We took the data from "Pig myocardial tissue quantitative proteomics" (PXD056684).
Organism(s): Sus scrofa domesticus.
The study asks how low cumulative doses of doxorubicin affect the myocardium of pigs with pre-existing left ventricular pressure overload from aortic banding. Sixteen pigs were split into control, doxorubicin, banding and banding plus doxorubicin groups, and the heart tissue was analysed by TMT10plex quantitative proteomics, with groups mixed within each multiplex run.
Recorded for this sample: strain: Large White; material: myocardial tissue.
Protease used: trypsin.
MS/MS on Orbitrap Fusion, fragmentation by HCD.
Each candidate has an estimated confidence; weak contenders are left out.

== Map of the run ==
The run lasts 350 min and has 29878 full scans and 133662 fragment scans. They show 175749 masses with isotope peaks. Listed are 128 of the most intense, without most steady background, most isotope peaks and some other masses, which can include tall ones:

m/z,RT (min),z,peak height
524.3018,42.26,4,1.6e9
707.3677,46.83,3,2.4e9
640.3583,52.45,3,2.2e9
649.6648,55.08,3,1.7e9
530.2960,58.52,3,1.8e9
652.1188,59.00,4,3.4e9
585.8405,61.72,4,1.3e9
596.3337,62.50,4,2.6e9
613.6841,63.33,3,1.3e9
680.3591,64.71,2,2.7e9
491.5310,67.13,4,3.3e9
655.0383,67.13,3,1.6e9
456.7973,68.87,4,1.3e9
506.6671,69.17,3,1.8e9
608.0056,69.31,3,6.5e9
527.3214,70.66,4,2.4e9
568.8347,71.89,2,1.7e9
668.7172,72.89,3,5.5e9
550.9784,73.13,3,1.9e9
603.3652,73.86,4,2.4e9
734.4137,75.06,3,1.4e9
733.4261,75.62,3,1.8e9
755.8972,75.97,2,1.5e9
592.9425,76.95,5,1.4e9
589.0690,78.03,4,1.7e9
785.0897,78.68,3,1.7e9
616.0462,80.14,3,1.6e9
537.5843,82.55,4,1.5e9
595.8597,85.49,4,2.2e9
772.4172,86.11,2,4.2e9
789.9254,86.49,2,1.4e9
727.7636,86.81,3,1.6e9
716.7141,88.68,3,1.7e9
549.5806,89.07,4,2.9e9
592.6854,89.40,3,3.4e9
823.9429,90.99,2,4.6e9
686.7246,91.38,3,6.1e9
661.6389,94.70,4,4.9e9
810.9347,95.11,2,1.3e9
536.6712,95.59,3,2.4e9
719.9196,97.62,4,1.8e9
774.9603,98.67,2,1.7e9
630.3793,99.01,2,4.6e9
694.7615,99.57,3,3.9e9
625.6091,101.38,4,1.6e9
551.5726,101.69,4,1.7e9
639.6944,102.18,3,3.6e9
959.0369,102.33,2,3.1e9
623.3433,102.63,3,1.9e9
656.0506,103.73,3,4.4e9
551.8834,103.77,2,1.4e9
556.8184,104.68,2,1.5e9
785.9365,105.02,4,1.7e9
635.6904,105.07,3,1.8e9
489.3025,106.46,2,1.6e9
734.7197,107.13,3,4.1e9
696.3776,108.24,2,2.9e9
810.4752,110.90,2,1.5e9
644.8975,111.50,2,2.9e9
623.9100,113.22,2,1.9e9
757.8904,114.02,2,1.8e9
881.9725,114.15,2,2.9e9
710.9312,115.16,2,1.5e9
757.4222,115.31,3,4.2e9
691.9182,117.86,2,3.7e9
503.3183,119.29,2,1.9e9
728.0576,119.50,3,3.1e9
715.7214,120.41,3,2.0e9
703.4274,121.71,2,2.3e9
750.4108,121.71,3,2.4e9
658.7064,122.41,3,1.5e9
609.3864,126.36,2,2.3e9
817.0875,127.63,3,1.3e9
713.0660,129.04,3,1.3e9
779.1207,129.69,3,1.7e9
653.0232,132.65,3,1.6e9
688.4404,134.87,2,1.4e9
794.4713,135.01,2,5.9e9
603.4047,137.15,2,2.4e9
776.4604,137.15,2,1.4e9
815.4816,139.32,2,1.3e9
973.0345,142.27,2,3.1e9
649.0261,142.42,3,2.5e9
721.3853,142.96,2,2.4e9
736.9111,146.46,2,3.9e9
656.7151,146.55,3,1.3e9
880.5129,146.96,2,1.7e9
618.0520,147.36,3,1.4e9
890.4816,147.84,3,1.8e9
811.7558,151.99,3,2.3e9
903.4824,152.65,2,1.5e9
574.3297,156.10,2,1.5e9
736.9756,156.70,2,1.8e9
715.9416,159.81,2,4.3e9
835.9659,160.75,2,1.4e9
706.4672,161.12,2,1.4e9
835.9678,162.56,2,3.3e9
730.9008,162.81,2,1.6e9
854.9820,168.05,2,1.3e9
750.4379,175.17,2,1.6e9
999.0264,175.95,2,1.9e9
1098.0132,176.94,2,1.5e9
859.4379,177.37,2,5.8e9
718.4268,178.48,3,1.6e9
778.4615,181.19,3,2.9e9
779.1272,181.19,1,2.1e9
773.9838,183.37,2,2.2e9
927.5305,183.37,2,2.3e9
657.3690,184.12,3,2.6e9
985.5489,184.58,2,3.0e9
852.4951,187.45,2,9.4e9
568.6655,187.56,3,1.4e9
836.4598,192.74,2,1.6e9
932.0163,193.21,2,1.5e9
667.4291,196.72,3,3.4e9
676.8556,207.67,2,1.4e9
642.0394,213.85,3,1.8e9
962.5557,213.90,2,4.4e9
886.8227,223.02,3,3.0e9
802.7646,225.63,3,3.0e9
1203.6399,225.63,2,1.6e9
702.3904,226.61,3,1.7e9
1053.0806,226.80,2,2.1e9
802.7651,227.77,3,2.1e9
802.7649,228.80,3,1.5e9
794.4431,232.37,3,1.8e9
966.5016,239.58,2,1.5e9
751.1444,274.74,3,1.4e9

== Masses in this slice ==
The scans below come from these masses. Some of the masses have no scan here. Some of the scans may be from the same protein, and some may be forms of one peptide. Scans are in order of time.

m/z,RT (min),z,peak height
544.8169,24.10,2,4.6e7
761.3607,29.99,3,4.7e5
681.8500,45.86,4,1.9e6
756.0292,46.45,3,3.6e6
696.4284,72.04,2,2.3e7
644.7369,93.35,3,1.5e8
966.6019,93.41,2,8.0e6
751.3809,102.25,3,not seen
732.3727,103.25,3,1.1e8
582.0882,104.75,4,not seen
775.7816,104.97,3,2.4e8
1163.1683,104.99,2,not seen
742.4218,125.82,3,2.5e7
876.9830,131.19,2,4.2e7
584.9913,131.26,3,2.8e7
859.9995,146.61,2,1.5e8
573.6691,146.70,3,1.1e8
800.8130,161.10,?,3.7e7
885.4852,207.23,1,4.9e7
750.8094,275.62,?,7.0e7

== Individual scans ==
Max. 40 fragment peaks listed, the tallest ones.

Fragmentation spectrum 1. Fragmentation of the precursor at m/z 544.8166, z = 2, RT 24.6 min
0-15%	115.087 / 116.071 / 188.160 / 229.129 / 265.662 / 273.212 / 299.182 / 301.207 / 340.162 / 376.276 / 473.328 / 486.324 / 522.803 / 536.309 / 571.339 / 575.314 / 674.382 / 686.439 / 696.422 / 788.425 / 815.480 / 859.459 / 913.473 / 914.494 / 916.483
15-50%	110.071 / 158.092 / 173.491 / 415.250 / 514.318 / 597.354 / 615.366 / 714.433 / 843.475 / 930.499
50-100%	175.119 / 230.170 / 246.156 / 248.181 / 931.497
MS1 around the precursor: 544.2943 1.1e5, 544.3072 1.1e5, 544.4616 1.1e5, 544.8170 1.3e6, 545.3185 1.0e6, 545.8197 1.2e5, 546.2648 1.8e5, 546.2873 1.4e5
Fragment annotation: 175.12 (y_1+ +R) | 246.16 (y_2+ +A) | 575.31 (y_5+ +TVE) | 674.38 (y_6+ +V) | 788.43 (y_7+ +N) | 301.21 (b_1+ +(+229.16)-A) | 415.25 (b_2+ +N) | 514.32 (b_3+ +V) | 615.37 (b_4+ +T) | 714.43 (b_5+ +V) | 843.48 (b_6+ +E) | 158.09 (y_1-NH3+) | 229.13 (y_2-NH3+) | 597.35 (b_4-H2O+) | 696.42 (b_5-H2O+) | 273.21 (a_1+) | 486.32 (a_3+) | 686.44 (a_5+) | 815.48 (a_6+) | 230.17 (cleaved tag)
Shortlist:
#1 (+229.16)-ANVTVEAR - 0.99

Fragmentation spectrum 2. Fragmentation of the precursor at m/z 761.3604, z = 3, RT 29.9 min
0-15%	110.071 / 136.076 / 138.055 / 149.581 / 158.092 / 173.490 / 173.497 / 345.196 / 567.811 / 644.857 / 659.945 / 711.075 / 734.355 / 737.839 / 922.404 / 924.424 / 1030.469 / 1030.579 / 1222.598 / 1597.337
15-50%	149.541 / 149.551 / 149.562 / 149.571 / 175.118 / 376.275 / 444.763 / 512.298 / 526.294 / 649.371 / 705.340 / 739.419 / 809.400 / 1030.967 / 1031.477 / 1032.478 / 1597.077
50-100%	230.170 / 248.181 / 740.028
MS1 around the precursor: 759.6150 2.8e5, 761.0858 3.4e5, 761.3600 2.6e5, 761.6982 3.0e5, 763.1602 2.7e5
Fragment annotation: 376.28 (y_1+ +K(+229.16)) | 649.37 (y_4+ +GTD) | 809.40 (y_5+ +C(+57.02)) | 924.42 (y_6+ +D) | 345.20 (b_1+ +(+229.16)-D) | 444.76 (b_4++ +K(+229.16)GE) | 526.29 (b_5++ +Y) | 740.03 (precursor-CH4SO+++) | 136.08 (imm(Y)) | 230.17 (cleaved tag)
Shortlist:
#1 (+229.16)-DK(+229.16)GEYM(+15.99)C(+57.02)DC(+57.02)GTDK(+229.16) - 0.99

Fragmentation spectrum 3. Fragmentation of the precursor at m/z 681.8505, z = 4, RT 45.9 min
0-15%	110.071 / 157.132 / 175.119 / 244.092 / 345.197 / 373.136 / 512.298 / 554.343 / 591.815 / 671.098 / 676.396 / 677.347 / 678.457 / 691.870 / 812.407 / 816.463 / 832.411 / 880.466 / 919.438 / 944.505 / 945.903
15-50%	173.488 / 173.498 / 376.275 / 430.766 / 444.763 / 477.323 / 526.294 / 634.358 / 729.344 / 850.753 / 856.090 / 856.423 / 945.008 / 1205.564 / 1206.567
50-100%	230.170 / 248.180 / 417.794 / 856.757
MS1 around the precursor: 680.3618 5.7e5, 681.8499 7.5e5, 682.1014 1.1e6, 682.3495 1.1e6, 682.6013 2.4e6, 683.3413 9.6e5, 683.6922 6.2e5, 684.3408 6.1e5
Compared with scan 2, the neutral mass is about 442.31 Da heavier. Shared peaks include scan 2's b_1+, b_4++, b_5++ and y_1+.
Fragment annotation: 376.28 (y_1+ +K(+229.16)) | 477.32 (y_2+ +T) | 417.79 (y_3++ +K(+229.16)) | 554.34 (y_6++ +GTD) | 634.36 (y_7++ +C(+57.02)) | 691.87 (y_8++ +D) | 345.20 (b_1+ +(+229.16)-D) | 444.76 (b_4++ +K(+229.16)GE) | 526.29 (b_5++ +Y) | 591.82 (b_6++ +M) | 729.34 (b_8++ +C(+57.02)D) | 945.90 (b_12++) | 677.35 (precursor-H2O++++) | 230.17 (cleaved tag)
Shortlist:
#1 (+229.16)-DK(+229.16)GEYMC(+57.02)DC(+57.02)GTDK(+229.16)TK(+229.16) - 0.99

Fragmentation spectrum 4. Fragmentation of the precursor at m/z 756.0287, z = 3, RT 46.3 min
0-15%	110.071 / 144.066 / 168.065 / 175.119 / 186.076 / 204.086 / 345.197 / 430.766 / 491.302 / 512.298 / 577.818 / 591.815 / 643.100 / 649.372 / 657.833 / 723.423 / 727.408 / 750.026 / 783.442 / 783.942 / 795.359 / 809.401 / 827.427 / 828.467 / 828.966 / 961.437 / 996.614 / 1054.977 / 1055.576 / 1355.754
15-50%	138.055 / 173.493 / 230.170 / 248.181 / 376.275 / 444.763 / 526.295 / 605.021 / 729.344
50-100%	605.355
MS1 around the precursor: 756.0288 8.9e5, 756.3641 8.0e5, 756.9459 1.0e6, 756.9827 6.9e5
Against scan 2, this peptide measures about 16.00 Da lighter. Shared peaks include that scan's b_1+, b_4++, b_5++, y_1+, y_4+ and y_5+.
Fragment annotation: 376.28 (y_1+ +K(+229.16)) | 491.30 (y_2+ +D) | 649.37 (y_4+ +GT) | 809.40 (y_5+ +C(+57.02)) | 345.20 (b_1+ +(+229.16)-D) | 444.76 (b_4++ +K(+229.16)GE) | 526.30 (b_5++ +Y) | 591.82 (b_6++ +M) | 729.34 (b_8++ +C(+57.02)D) | 750.03 (precursor-H2O+++) | 230.17 (cleaved tag)
Shortlist:
#1 (+229.16)-DK(+229.16)GEYMC(+57.02)DC(+57.02)GTDK(+229.16) - 0.99

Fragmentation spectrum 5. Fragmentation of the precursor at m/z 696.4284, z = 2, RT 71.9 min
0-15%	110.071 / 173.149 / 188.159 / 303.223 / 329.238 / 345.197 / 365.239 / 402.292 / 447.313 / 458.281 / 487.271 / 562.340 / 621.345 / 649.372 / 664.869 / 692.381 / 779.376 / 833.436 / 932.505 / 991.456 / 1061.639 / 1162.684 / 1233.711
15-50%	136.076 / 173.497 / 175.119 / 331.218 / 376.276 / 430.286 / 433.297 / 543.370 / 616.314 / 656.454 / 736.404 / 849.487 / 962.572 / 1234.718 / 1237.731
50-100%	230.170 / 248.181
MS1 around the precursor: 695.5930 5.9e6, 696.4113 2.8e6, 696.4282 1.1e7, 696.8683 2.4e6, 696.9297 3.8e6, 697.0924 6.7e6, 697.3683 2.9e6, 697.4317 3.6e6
Fragment annotation: 376.28 (y_1+ +K(+229.16)) | 433.30 (y_2+ +G) | 562.34 (y_3+ +E) | 649.37 (y_4+ +S) | 736.40 (y_5+ +S) | 849.49 (y_6+ +I) | 962.57 (y_7+ +L) | 1061.64 (y_8+ +V) | 331.22 (b_1+ +(+229.16)-T) | 430.29 (b_2+ +V) | 543.37 (b_3+ +L) | 656.45 (b_4+ +I) | 303.22 (a_1+) | 402.29 (a_2+) | 230.17 (cleaved tag)
Shortlist:
#1 (+229.16)-TVLISSEGK(+229.16) - 0.99

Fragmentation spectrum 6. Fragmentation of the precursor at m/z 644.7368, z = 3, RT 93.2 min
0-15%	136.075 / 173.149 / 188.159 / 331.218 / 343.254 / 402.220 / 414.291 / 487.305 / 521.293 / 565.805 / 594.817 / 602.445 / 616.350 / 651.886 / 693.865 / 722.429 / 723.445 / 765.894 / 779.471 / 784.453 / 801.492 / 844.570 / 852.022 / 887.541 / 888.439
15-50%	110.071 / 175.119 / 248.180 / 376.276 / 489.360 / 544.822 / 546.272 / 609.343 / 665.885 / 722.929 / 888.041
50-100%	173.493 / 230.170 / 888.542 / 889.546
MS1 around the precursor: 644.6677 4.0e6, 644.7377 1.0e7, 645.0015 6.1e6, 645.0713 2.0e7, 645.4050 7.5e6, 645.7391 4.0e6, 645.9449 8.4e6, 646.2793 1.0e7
Fragment annotation: 376.28 (y_1+ +K(+229.16)) | 489.36 (y_2+ +L) | 602.45 (y_3+ +I) | 844.57 (y_5+ +EI) | 723.45 (y_8++ +EK(+229.16)D) | 801.49 (y_10++ +GV) | 331.22 (b_1+ +(+229.16)-T) | 487.31 (b_3+ +GV) | 616.35 (b_4+ +E) | 544.82 (b_6++ +K(+229.16)D) | 609.34 (b_7++ +E) | 665.89 (b_8++ +I) | 722.43 (b_9++ +I) | 230.17 (cleaved tag) | 722.93 (b_9++ isotope)
Shortlist:
#1 (+229.16)-TGVEK(+229.16)DEIILK(+229.16) - 0.99

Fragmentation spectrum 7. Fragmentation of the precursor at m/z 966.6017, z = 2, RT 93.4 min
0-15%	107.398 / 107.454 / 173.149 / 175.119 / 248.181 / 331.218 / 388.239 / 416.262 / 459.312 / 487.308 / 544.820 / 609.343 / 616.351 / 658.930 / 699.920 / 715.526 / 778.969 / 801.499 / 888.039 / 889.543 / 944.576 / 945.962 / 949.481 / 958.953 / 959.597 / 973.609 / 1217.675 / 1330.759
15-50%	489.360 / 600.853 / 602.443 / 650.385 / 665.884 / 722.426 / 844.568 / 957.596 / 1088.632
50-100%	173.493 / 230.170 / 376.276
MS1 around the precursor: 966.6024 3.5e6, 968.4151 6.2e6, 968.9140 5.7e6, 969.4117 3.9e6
The same neutral mass as scan 6, at another charge and at about the same time. The peaks in common include that scan's b_7++, b_8++, b_9++, y_1+, y_2+, y_3+, y_5+ and y_10++.
Fragment annotation: 376.28 (y_1+ +K(+229.16)) | 489.36 (y_2+ +L) | 602.44 (y_3+ +I) | 715.53 (y_4+ +I) | 844.57 (y_5+ +E) | 959.60 (y_6+ +D) | 658.93 (y_7++ +K(+229.16)) | 801.50 (y_10++ +GVE) | 331.22 (b_1+ +(+229.16)-T) | 388.24 (b_2+ +G) | 487.31 (b_3+ +V) | 616.35 (b_4+ +E) | 973.61 (b_5+ +K(+229.16)) | 1088.63 (b_6+ +D) | 544.82 (b_6++) | 1217.68 (b_7+ +E) | 609.34 (b_7++) | 1330.76 (b_8+ +I) | 665.88 (b_8++) | 722.43 (b_9++ +I) | 778.97 (b_10++ +L) | 459.31 (a_3+) | 957.60 (precursor-H2O++) | 230.17 (cleaved tag)
Shortlist:
#1 (+229.16)-TGVEK(+229.16)DEIILK(+229.16) - 0.99

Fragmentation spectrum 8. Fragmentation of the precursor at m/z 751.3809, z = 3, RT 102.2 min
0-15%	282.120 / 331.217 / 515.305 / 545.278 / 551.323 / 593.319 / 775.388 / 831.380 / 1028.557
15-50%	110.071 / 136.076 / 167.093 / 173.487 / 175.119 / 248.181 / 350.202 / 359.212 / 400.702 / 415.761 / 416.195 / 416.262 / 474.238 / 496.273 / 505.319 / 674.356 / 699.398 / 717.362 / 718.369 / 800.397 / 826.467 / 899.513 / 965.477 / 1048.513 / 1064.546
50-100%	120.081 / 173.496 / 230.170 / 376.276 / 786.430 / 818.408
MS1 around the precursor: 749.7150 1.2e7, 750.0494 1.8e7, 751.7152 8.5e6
Fragment annotation: 376.28 (y_1+ +K(+229.16)) | 505.32 (y_2+ +E) | 699.40 (y_3+ +H(+57.02)) | 350.20 (y_3++) | 786.43 (y_4+ +S) | 899.51 (y_5+ +L) | 1028.56 (y_6+ +E) | 359.21 (b_1+ +(+229.16)-E) | 545.28 (b_3+ +GE) | 717.36 (b_5+ +TA) | 818.41 (b_6+ +T) | 965.48 (b_7+ +F) | 1064.55 (b_8+ +V) | 800.40 (b_6-H2O+) | 331.22 (a_1+) | 282.12 (int. SH(+57.02)) | 110.07 (imm(H)) | 120.08 (imm(F)) | 230.17 (cleaved tag)
Shortlist:
#1 (+229.16)-EGETATFVC(+57.02)ELSH(+57.02)EK(+229.16) - 0.75
#2 anything else - 0.25

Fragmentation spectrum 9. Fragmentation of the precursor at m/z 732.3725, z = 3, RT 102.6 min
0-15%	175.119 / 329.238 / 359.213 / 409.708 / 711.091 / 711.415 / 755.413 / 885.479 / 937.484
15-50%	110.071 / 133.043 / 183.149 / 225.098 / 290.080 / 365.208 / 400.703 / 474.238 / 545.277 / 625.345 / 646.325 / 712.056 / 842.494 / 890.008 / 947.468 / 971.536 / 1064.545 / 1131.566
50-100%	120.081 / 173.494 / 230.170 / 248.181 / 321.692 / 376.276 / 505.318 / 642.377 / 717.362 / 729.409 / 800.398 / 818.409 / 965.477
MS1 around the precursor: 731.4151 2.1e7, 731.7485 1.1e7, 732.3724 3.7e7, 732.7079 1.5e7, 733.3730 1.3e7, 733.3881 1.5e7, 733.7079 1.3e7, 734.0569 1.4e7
Fragment annotation: 376.28 (y_1+ +K(+229.16)) | 505.32 (y_2+ +E) | 642.38 (y_3+ +H) | 321.69 (y_3++) | 729.41 (y_4+ +S) | 365.21 (y_4++) | 842.49 (y_5+ +L) | 971.54 (y_6+ +E) | 1131.57 (y_7+ +C(+57.02)) | 359.21 (b_1+ +(+229.16)-E) | 545.28 (b_3+ +GE) | 646.33 (b_4+ +T) | 717.36 (b_5+ +A) | 818.41 (b_6+ +T) | 965.48 (b_7+ +F) | 1064.55 (b_8+ +V) | 625.35 (y_3-NH3+) | 800.40 (b_6-H2O+) | 947.47 (b_7-H2O+) | 937.48 (a_7+) | 225.10 (int. SH) | 290.08 (int. C(+57.02)E) | 110.07 (imm(H)) | 120.08 (imm(F)) | 133.04 (imm(C(cam))) | 230.17 (cleaved tag)
Shortlist:
#1 (+229.16)-EGETATFVC(+57.02)ELSHEK(+229.16) - 0.99

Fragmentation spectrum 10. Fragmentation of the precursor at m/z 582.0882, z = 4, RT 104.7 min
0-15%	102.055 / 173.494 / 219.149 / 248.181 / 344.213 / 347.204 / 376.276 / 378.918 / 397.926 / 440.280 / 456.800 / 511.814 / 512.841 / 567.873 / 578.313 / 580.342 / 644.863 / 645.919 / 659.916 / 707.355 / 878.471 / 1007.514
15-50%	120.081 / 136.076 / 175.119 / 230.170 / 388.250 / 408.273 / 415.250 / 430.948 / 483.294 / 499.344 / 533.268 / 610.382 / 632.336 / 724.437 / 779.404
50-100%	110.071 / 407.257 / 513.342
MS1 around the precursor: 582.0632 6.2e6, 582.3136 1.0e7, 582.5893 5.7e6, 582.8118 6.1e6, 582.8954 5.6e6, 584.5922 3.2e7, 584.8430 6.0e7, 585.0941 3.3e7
Fragment annotation: 175.12 (y_1+ +R) | 347.20 (y_3+ +TA) | 533.27 (y_5+ +GE) | 632.34 (y_6+ +V) | 779.40 (y_7+ +F) | 878.47 (y_8+ +V) | 1007.51 (y_9+ +E) | 408.27 (b_3++ +(+229.16)-VEK(+229.16)) | 456.80 (b_4++ +P) | 513.34 (b_5++ +L) | 388.25 (b_6+++ +H) | 610.38 (b_7++ +G) | 407.26 (b_7+++) | 659.92 (b_8++ +V) | 440.28 (b_8+++) | 724.44 (b_9++ +E) | 483.29 (b_9+++) | 102.06 (imm(E)) | 110.07 (imm(H)) | 120.08 (imm(F)) | 230.17 (cleaved tag)
Shortlist:
#1 (+229.16)-VEK(+229.16)PLHGVEVFVGETAR - 0.99

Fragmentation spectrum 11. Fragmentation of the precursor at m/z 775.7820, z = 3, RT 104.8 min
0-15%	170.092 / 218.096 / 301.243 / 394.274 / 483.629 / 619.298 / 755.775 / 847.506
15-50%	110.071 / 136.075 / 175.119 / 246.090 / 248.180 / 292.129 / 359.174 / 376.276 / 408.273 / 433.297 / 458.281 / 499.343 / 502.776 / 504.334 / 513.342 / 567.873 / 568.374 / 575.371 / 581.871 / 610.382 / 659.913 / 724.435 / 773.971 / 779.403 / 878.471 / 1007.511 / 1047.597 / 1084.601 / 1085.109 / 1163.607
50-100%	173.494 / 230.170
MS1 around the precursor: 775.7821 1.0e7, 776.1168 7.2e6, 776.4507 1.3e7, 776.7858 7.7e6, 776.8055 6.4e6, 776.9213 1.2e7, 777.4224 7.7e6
The same neutral mass as scan 10, in a different charge state and at about the same time. Recurring here: that scan's b_5++, b_7++, b_8++, b_9++, y_1+, y_7+, y_8+ and y_9+.
Fragment annotation: 175.12 (y_1+ +R) | 779.40 (y_7+) | 878.47 (y_8+ +V) | 1007.51 (y_9+ +E) | 1163.61 (y_11+ +GV) | 458.28 (b_2+ +(+229.16)-VE) | 408.27 (b_3++ +K(+229.16)) | 513.34 (b_5++ +PL) | 581.87 (b_6++ +H) | 610.38 (b_7++ +G) | 659.91 (b_8++ +V) | 724.44 (b_9++ +E) | 773.97 (b_10++ +V) | 847.51 (b_11++ +F) | 504.33 (b_5-H2O++) | 301.24 (a_1+) | 110.07 (imm(H)) | 230.17 (cleaved tag)
Shortlist:
#1 (+229.16)-VEK(+229.16)PLHGVEVFVGETAR - 0.99

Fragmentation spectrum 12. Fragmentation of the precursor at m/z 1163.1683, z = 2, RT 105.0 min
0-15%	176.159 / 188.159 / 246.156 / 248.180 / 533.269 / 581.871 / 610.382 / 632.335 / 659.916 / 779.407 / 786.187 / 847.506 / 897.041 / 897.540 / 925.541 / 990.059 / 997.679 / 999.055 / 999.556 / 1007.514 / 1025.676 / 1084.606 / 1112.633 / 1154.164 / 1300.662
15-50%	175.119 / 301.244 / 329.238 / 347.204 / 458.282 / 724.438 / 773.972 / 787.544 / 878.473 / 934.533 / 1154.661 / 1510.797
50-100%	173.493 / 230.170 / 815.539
Same neutral mass as scan 10, at another charge and at about the same time. The peaks in common include scan 10's b_9++, y_1+, y_3+, y_5+, y_6+, y_7+, y_8+ and y_9+.
Fragment annotation: 175.12 (y_1+ +R) | 246.16 (y_2+ +A) | 347.20 (y_3+ +T) | 533.27 (y_5+ +GE) | 632.34 (y_6+ +V) | 779.41 (y_7+ +F) | 878.47 (y_8+ +V) | 1007.51 (y_9+ +E) | 1300.66 (y_12+ +HGV) | 1510.80 (y_14+ +PL) | 934.53 (y_15++ +K(+229.16)) | 999.06 (y_16++ +E) | 329.24 (b_1+ +(+229.16)-V) | 458.28 (b_2+ +E) | 815.54 (b_3+ +K(+229.16)) | 1025.68 (b_5+ +PL) | 659.92 (b_8++ +HGV) | 724.44 (b_9++ +E) | 773.97 (b_10++ +V) | 847.51 (b_11++ +F) | 897.04 (b_12++ +V) | 301.24 (a_1+) | 787.54 (a_3+) | 997.68 (a_5+) | 1154.16 (precursor-H2O++) | 1154.66 (precursor-NH3++) | 230.17 (cleaved tag) | 897.54 (b_12++ isotope) | 999.56 (y_16++ isotope)
Shortlist:
#1 (+229.16)-VEK(+229.16)PLHGVEVFVGETAR - 0.99

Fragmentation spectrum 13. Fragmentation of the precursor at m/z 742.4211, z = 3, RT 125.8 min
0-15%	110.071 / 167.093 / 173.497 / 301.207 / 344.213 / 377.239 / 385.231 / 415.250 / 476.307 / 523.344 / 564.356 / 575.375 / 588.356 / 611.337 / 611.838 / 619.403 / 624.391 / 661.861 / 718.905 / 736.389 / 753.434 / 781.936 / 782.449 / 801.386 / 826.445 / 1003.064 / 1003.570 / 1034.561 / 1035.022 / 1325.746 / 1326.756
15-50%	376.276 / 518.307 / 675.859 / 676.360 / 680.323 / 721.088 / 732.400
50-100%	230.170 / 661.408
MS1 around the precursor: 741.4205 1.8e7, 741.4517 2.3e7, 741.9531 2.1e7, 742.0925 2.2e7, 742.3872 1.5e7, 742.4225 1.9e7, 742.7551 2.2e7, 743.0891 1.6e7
Fragment annotation: 376.28 (y_1+ +K(+229.16)) | 564.36 (y_3+ +ST) | 661.41 (y_4+ +P) | 518.31 (b_4++) | 611.34 (b_6++ +GE) | 675.86 (b_7++ +E) | 732.40 (b_8++ +I) | 781.94 (b_9++ +V) | 230.17 (cleaved tag) | 611.84 (b_6++ isotope) | 676.36 (b_7++ isotope)
Shortlist:
#1 (+229.16)-WFK(+229.16)DGEEIVPSTK(+229.16) picked at isotope +2 - 0.90

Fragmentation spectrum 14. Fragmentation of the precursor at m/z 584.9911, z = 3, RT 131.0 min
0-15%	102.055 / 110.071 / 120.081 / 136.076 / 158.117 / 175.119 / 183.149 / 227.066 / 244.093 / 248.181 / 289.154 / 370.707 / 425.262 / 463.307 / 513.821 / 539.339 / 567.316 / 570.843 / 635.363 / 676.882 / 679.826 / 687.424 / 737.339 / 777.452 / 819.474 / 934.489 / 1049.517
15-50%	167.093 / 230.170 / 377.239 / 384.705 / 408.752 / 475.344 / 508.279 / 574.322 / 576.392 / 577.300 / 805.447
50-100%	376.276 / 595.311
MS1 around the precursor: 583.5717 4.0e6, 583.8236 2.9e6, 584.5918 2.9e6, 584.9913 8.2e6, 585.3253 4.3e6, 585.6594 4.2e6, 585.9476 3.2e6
Fragment annotation: 376.28 (y_1+ +K(+229.16)) | 475.34 (y_2+ +V) | 576.39 (y_3+ +T) | 819.47 (y_5+ +DQ) | 377.24 (b_1+ +(+229.16)-F) | 508.28 (b_2+ +M) | 595.31 (b_3+ +S) | 805.45 (b_5+ +PL) | 934.49 (b_6+ +E) | 1049.52 (b_7+ +D) | 687.42 (y_4-NH3+) | 577.30 (b_3-H2O+) | 567.32 (a_3+) | 777.45 (a_5+) | 244.09 (int. DQ) | 102.06 (imm(E)) | 120.08 (imm(F)) | 230.17 (cleaved tag)
Shortlist:
#1 (+229.16)-FMSPLEDQTVK(+229.16) - 0.99

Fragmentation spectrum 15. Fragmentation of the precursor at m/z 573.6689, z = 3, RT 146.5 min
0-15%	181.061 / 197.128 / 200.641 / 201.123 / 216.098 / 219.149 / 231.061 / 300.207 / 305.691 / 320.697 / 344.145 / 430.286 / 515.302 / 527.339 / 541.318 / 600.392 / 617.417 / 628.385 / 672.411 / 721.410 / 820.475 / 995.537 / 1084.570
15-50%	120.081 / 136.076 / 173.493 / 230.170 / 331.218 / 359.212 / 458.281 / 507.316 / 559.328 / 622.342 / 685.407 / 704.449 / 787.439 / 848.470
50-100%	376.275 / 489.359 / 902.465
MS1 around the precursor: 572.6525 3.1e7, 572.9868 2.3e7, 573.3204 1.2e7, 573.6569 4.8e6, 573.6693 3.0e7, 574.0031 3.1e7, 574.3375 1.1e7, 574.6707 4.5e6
Fragment annotation: 376.28 (y_1+ +K(+229.16)) | 489.36 (y_2+ +I) | 617.42 (y_3+ +Q) | 704.45 (y_4+ +S) | 359.21 (b_1+ +(+229.16)-E) | 458.28 (b_2+ +V) | 559.33 (b_3+ +T) | 672.41 (b_4+ +L) | 787.44 (b_5+ +D) | 902.47 (b_6+ +D) | 600.39 (y_3-NH3+) | 541.32 (b_3-H2O+) | 1084.57 (b_8-H2O+) | 331.22 (a_1+) | 430.29 (a_2+) | 201.12 (int. VT) | 216.10 (int. SQ) | 231.06 (int. DD) | 344.15 (int. LDD) | 230.17 (cleaved tag)
Shortlist:
#1 (+229.16)-EVTLDDISQIK(+229.16) - 0.99
Probably co-isolated: (+229.16)-TPVTGYFVDMK(+229.16) (3+), giving 507.32 (y_2+) | 527.34 (b_3+) | 622.34 (y_3+) | 628.39 (b_4+) | 685.41 (b_5+) | 721.41 (y_4+) | 848.47 (b_6+) | 995.54 (b_7+)

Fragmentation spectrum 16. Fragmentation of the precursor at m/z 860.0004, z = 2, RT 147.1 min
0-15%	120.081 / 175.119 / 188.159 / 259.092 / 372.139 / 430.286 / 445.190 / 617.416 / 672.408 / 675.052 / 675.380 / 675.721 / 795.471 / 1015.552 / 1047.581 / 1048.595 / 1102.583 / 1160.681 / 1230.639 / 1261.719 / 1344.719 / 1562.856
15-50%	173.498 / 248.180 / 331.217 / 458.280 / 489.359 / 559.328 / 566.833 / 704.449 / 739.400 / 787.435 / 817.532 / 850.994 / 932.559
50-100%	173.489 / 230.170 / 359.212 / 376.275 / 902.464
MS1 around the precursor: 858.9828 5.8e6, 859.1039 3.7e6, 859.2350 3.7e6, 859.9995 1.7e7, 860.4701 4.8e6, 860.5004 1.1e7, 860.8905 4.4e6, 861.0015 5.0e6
The same neutral mass as scan 15, at another charge. Recurring here: that scan's b_3+, b_4+, b_5+, b_6+, y_1+, y_2+, y_3+ and y_4+.
Fragment annotation: 376.28 (y_1+ +K(+229.16)) | 489.36 (y_2+ +I) | 617.42 (y_3+ +Q) | 704.45 (y_4+ +S) | 817.53 (y_5+ +I) | 932.56 (y_6+ +D) | 1047.58 (y_7+ +D) | 1261.72 (y_9+ +TL) | 359.21 (b_1+ +(+229.16)-E) | 458.28 (b_2+ +V) | 559.33 (b_3+ +T) | 672.41 (b_4+ +L) | 787.44 (b_5+ +D) | 902.46 (b_6+ +D) | 1015.55 (b_7+ +I) | 1102.58 (b_8+ +S) | 1230.64 (b_9+ +Q) | 331.22 (a_1+) | 430.29 (a_2+) | 850.99 (precursor-H2O++) | 445.19 (int. TLDD) | 230.17 (cleaved tag)
Shortlist:
#1 (+229.16)-EVTLDDISQIK(+229.16) - 0.99

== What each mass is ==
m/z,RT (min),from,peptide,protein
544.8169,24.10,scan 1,(+229.16)-ANVTVEAR,Titin (A0A8D1CN76)
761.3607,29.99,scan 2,(+229.16)-DK(+229.16)GEYM(+15.99)C(+57.02)DC(+57.02)GTDK(+229.16),Titin (A0A8D1CN76)
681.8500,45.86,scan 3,(+229.16)-DK(+229.16)GEYMC(+57.02)DC(+57.02)GTDK(+229.16)TK(+229.16),Titin (A0A8D1CN76)
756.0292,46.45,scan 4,(+229.16)-DK(+229.16)GEYMC(+57.02)DC(+57.02)GTDK(+229.16),Titin (A0A8D1CN76)
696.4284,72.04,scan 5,(+229.16)-TVLISSEGK(+229.16),Titin (A0A8D1CN76)
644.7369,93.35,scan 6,(+229.16)-TGVEK(+229.16)DEIILK(+229.16),Titin (A0A8D1CN76)
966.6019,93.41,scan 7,(+229.16)-TGVEK(+229.16)DEIILK(+229.16),Titin (A0A8D1CN76)
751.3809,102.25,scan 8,(+229.16)-EGETATFVC(+57.02)ELSH(+57.02)EK(+229.16) (uncertain),"Titin (A0A8D1CN76), if the peptide is right"
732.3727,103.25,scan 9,(+229.16)-EGETATFVC(+57.02)ELSHEK(+229.16),Titin (A0A8D1CN76)
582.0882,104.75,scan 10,(+229.16)-VEK(+229.16)PLHGVEVFVGETAR,Titin (A0A8D1CN76)
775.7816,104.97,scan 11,(+229.16)-VEK(+229.16)PLHGVEVFVGETAR,Titin (A0A8D1CN76)
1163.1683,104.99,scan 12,(+229.16)-VEK(+229.16)PLHGVEVFVGETAR,Titin (A0A8D1CN76)
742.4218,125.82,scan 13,(+229.16)-WFK(+229.16)DGEEIVPSTK(+229.16) picked at isotope +2,Titin (A0A8D1CN76)
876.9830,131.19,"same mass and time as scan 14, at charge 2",(+229.16)-FMSPLEDQTVK(+229.16),Titin (A0A8D1CN76)
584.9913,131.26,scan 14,(+229.16)-FMSPLEDQTVK(+229.16),Titin (A0A8D1CN76)
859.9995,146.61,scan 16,(+229.16)-EVTLDDISQIK(+229.16),Titin (A0A8D1CN76)
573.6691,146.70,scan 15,(+229.16)-EVTLDDISQIK(+229.16),Titin (A0A8D1CN76)
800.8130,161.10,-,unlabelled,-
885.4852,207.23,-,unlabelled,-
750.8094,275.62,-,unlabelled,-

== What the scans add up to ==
- Scans 1, 2, 3, 4, 5, 6, 7, 9, 10, 11, 12, 13, 14, 15 and 16: 10 peptides of Titin (A0A8D1CN76). These scans cover residues 5173-5198, 5215-5223, 5231-5241, 5270-5280, 5291-5303, 5324-5346 and 5350-5366 of its 27023 residues. Scan 8 may belong here too.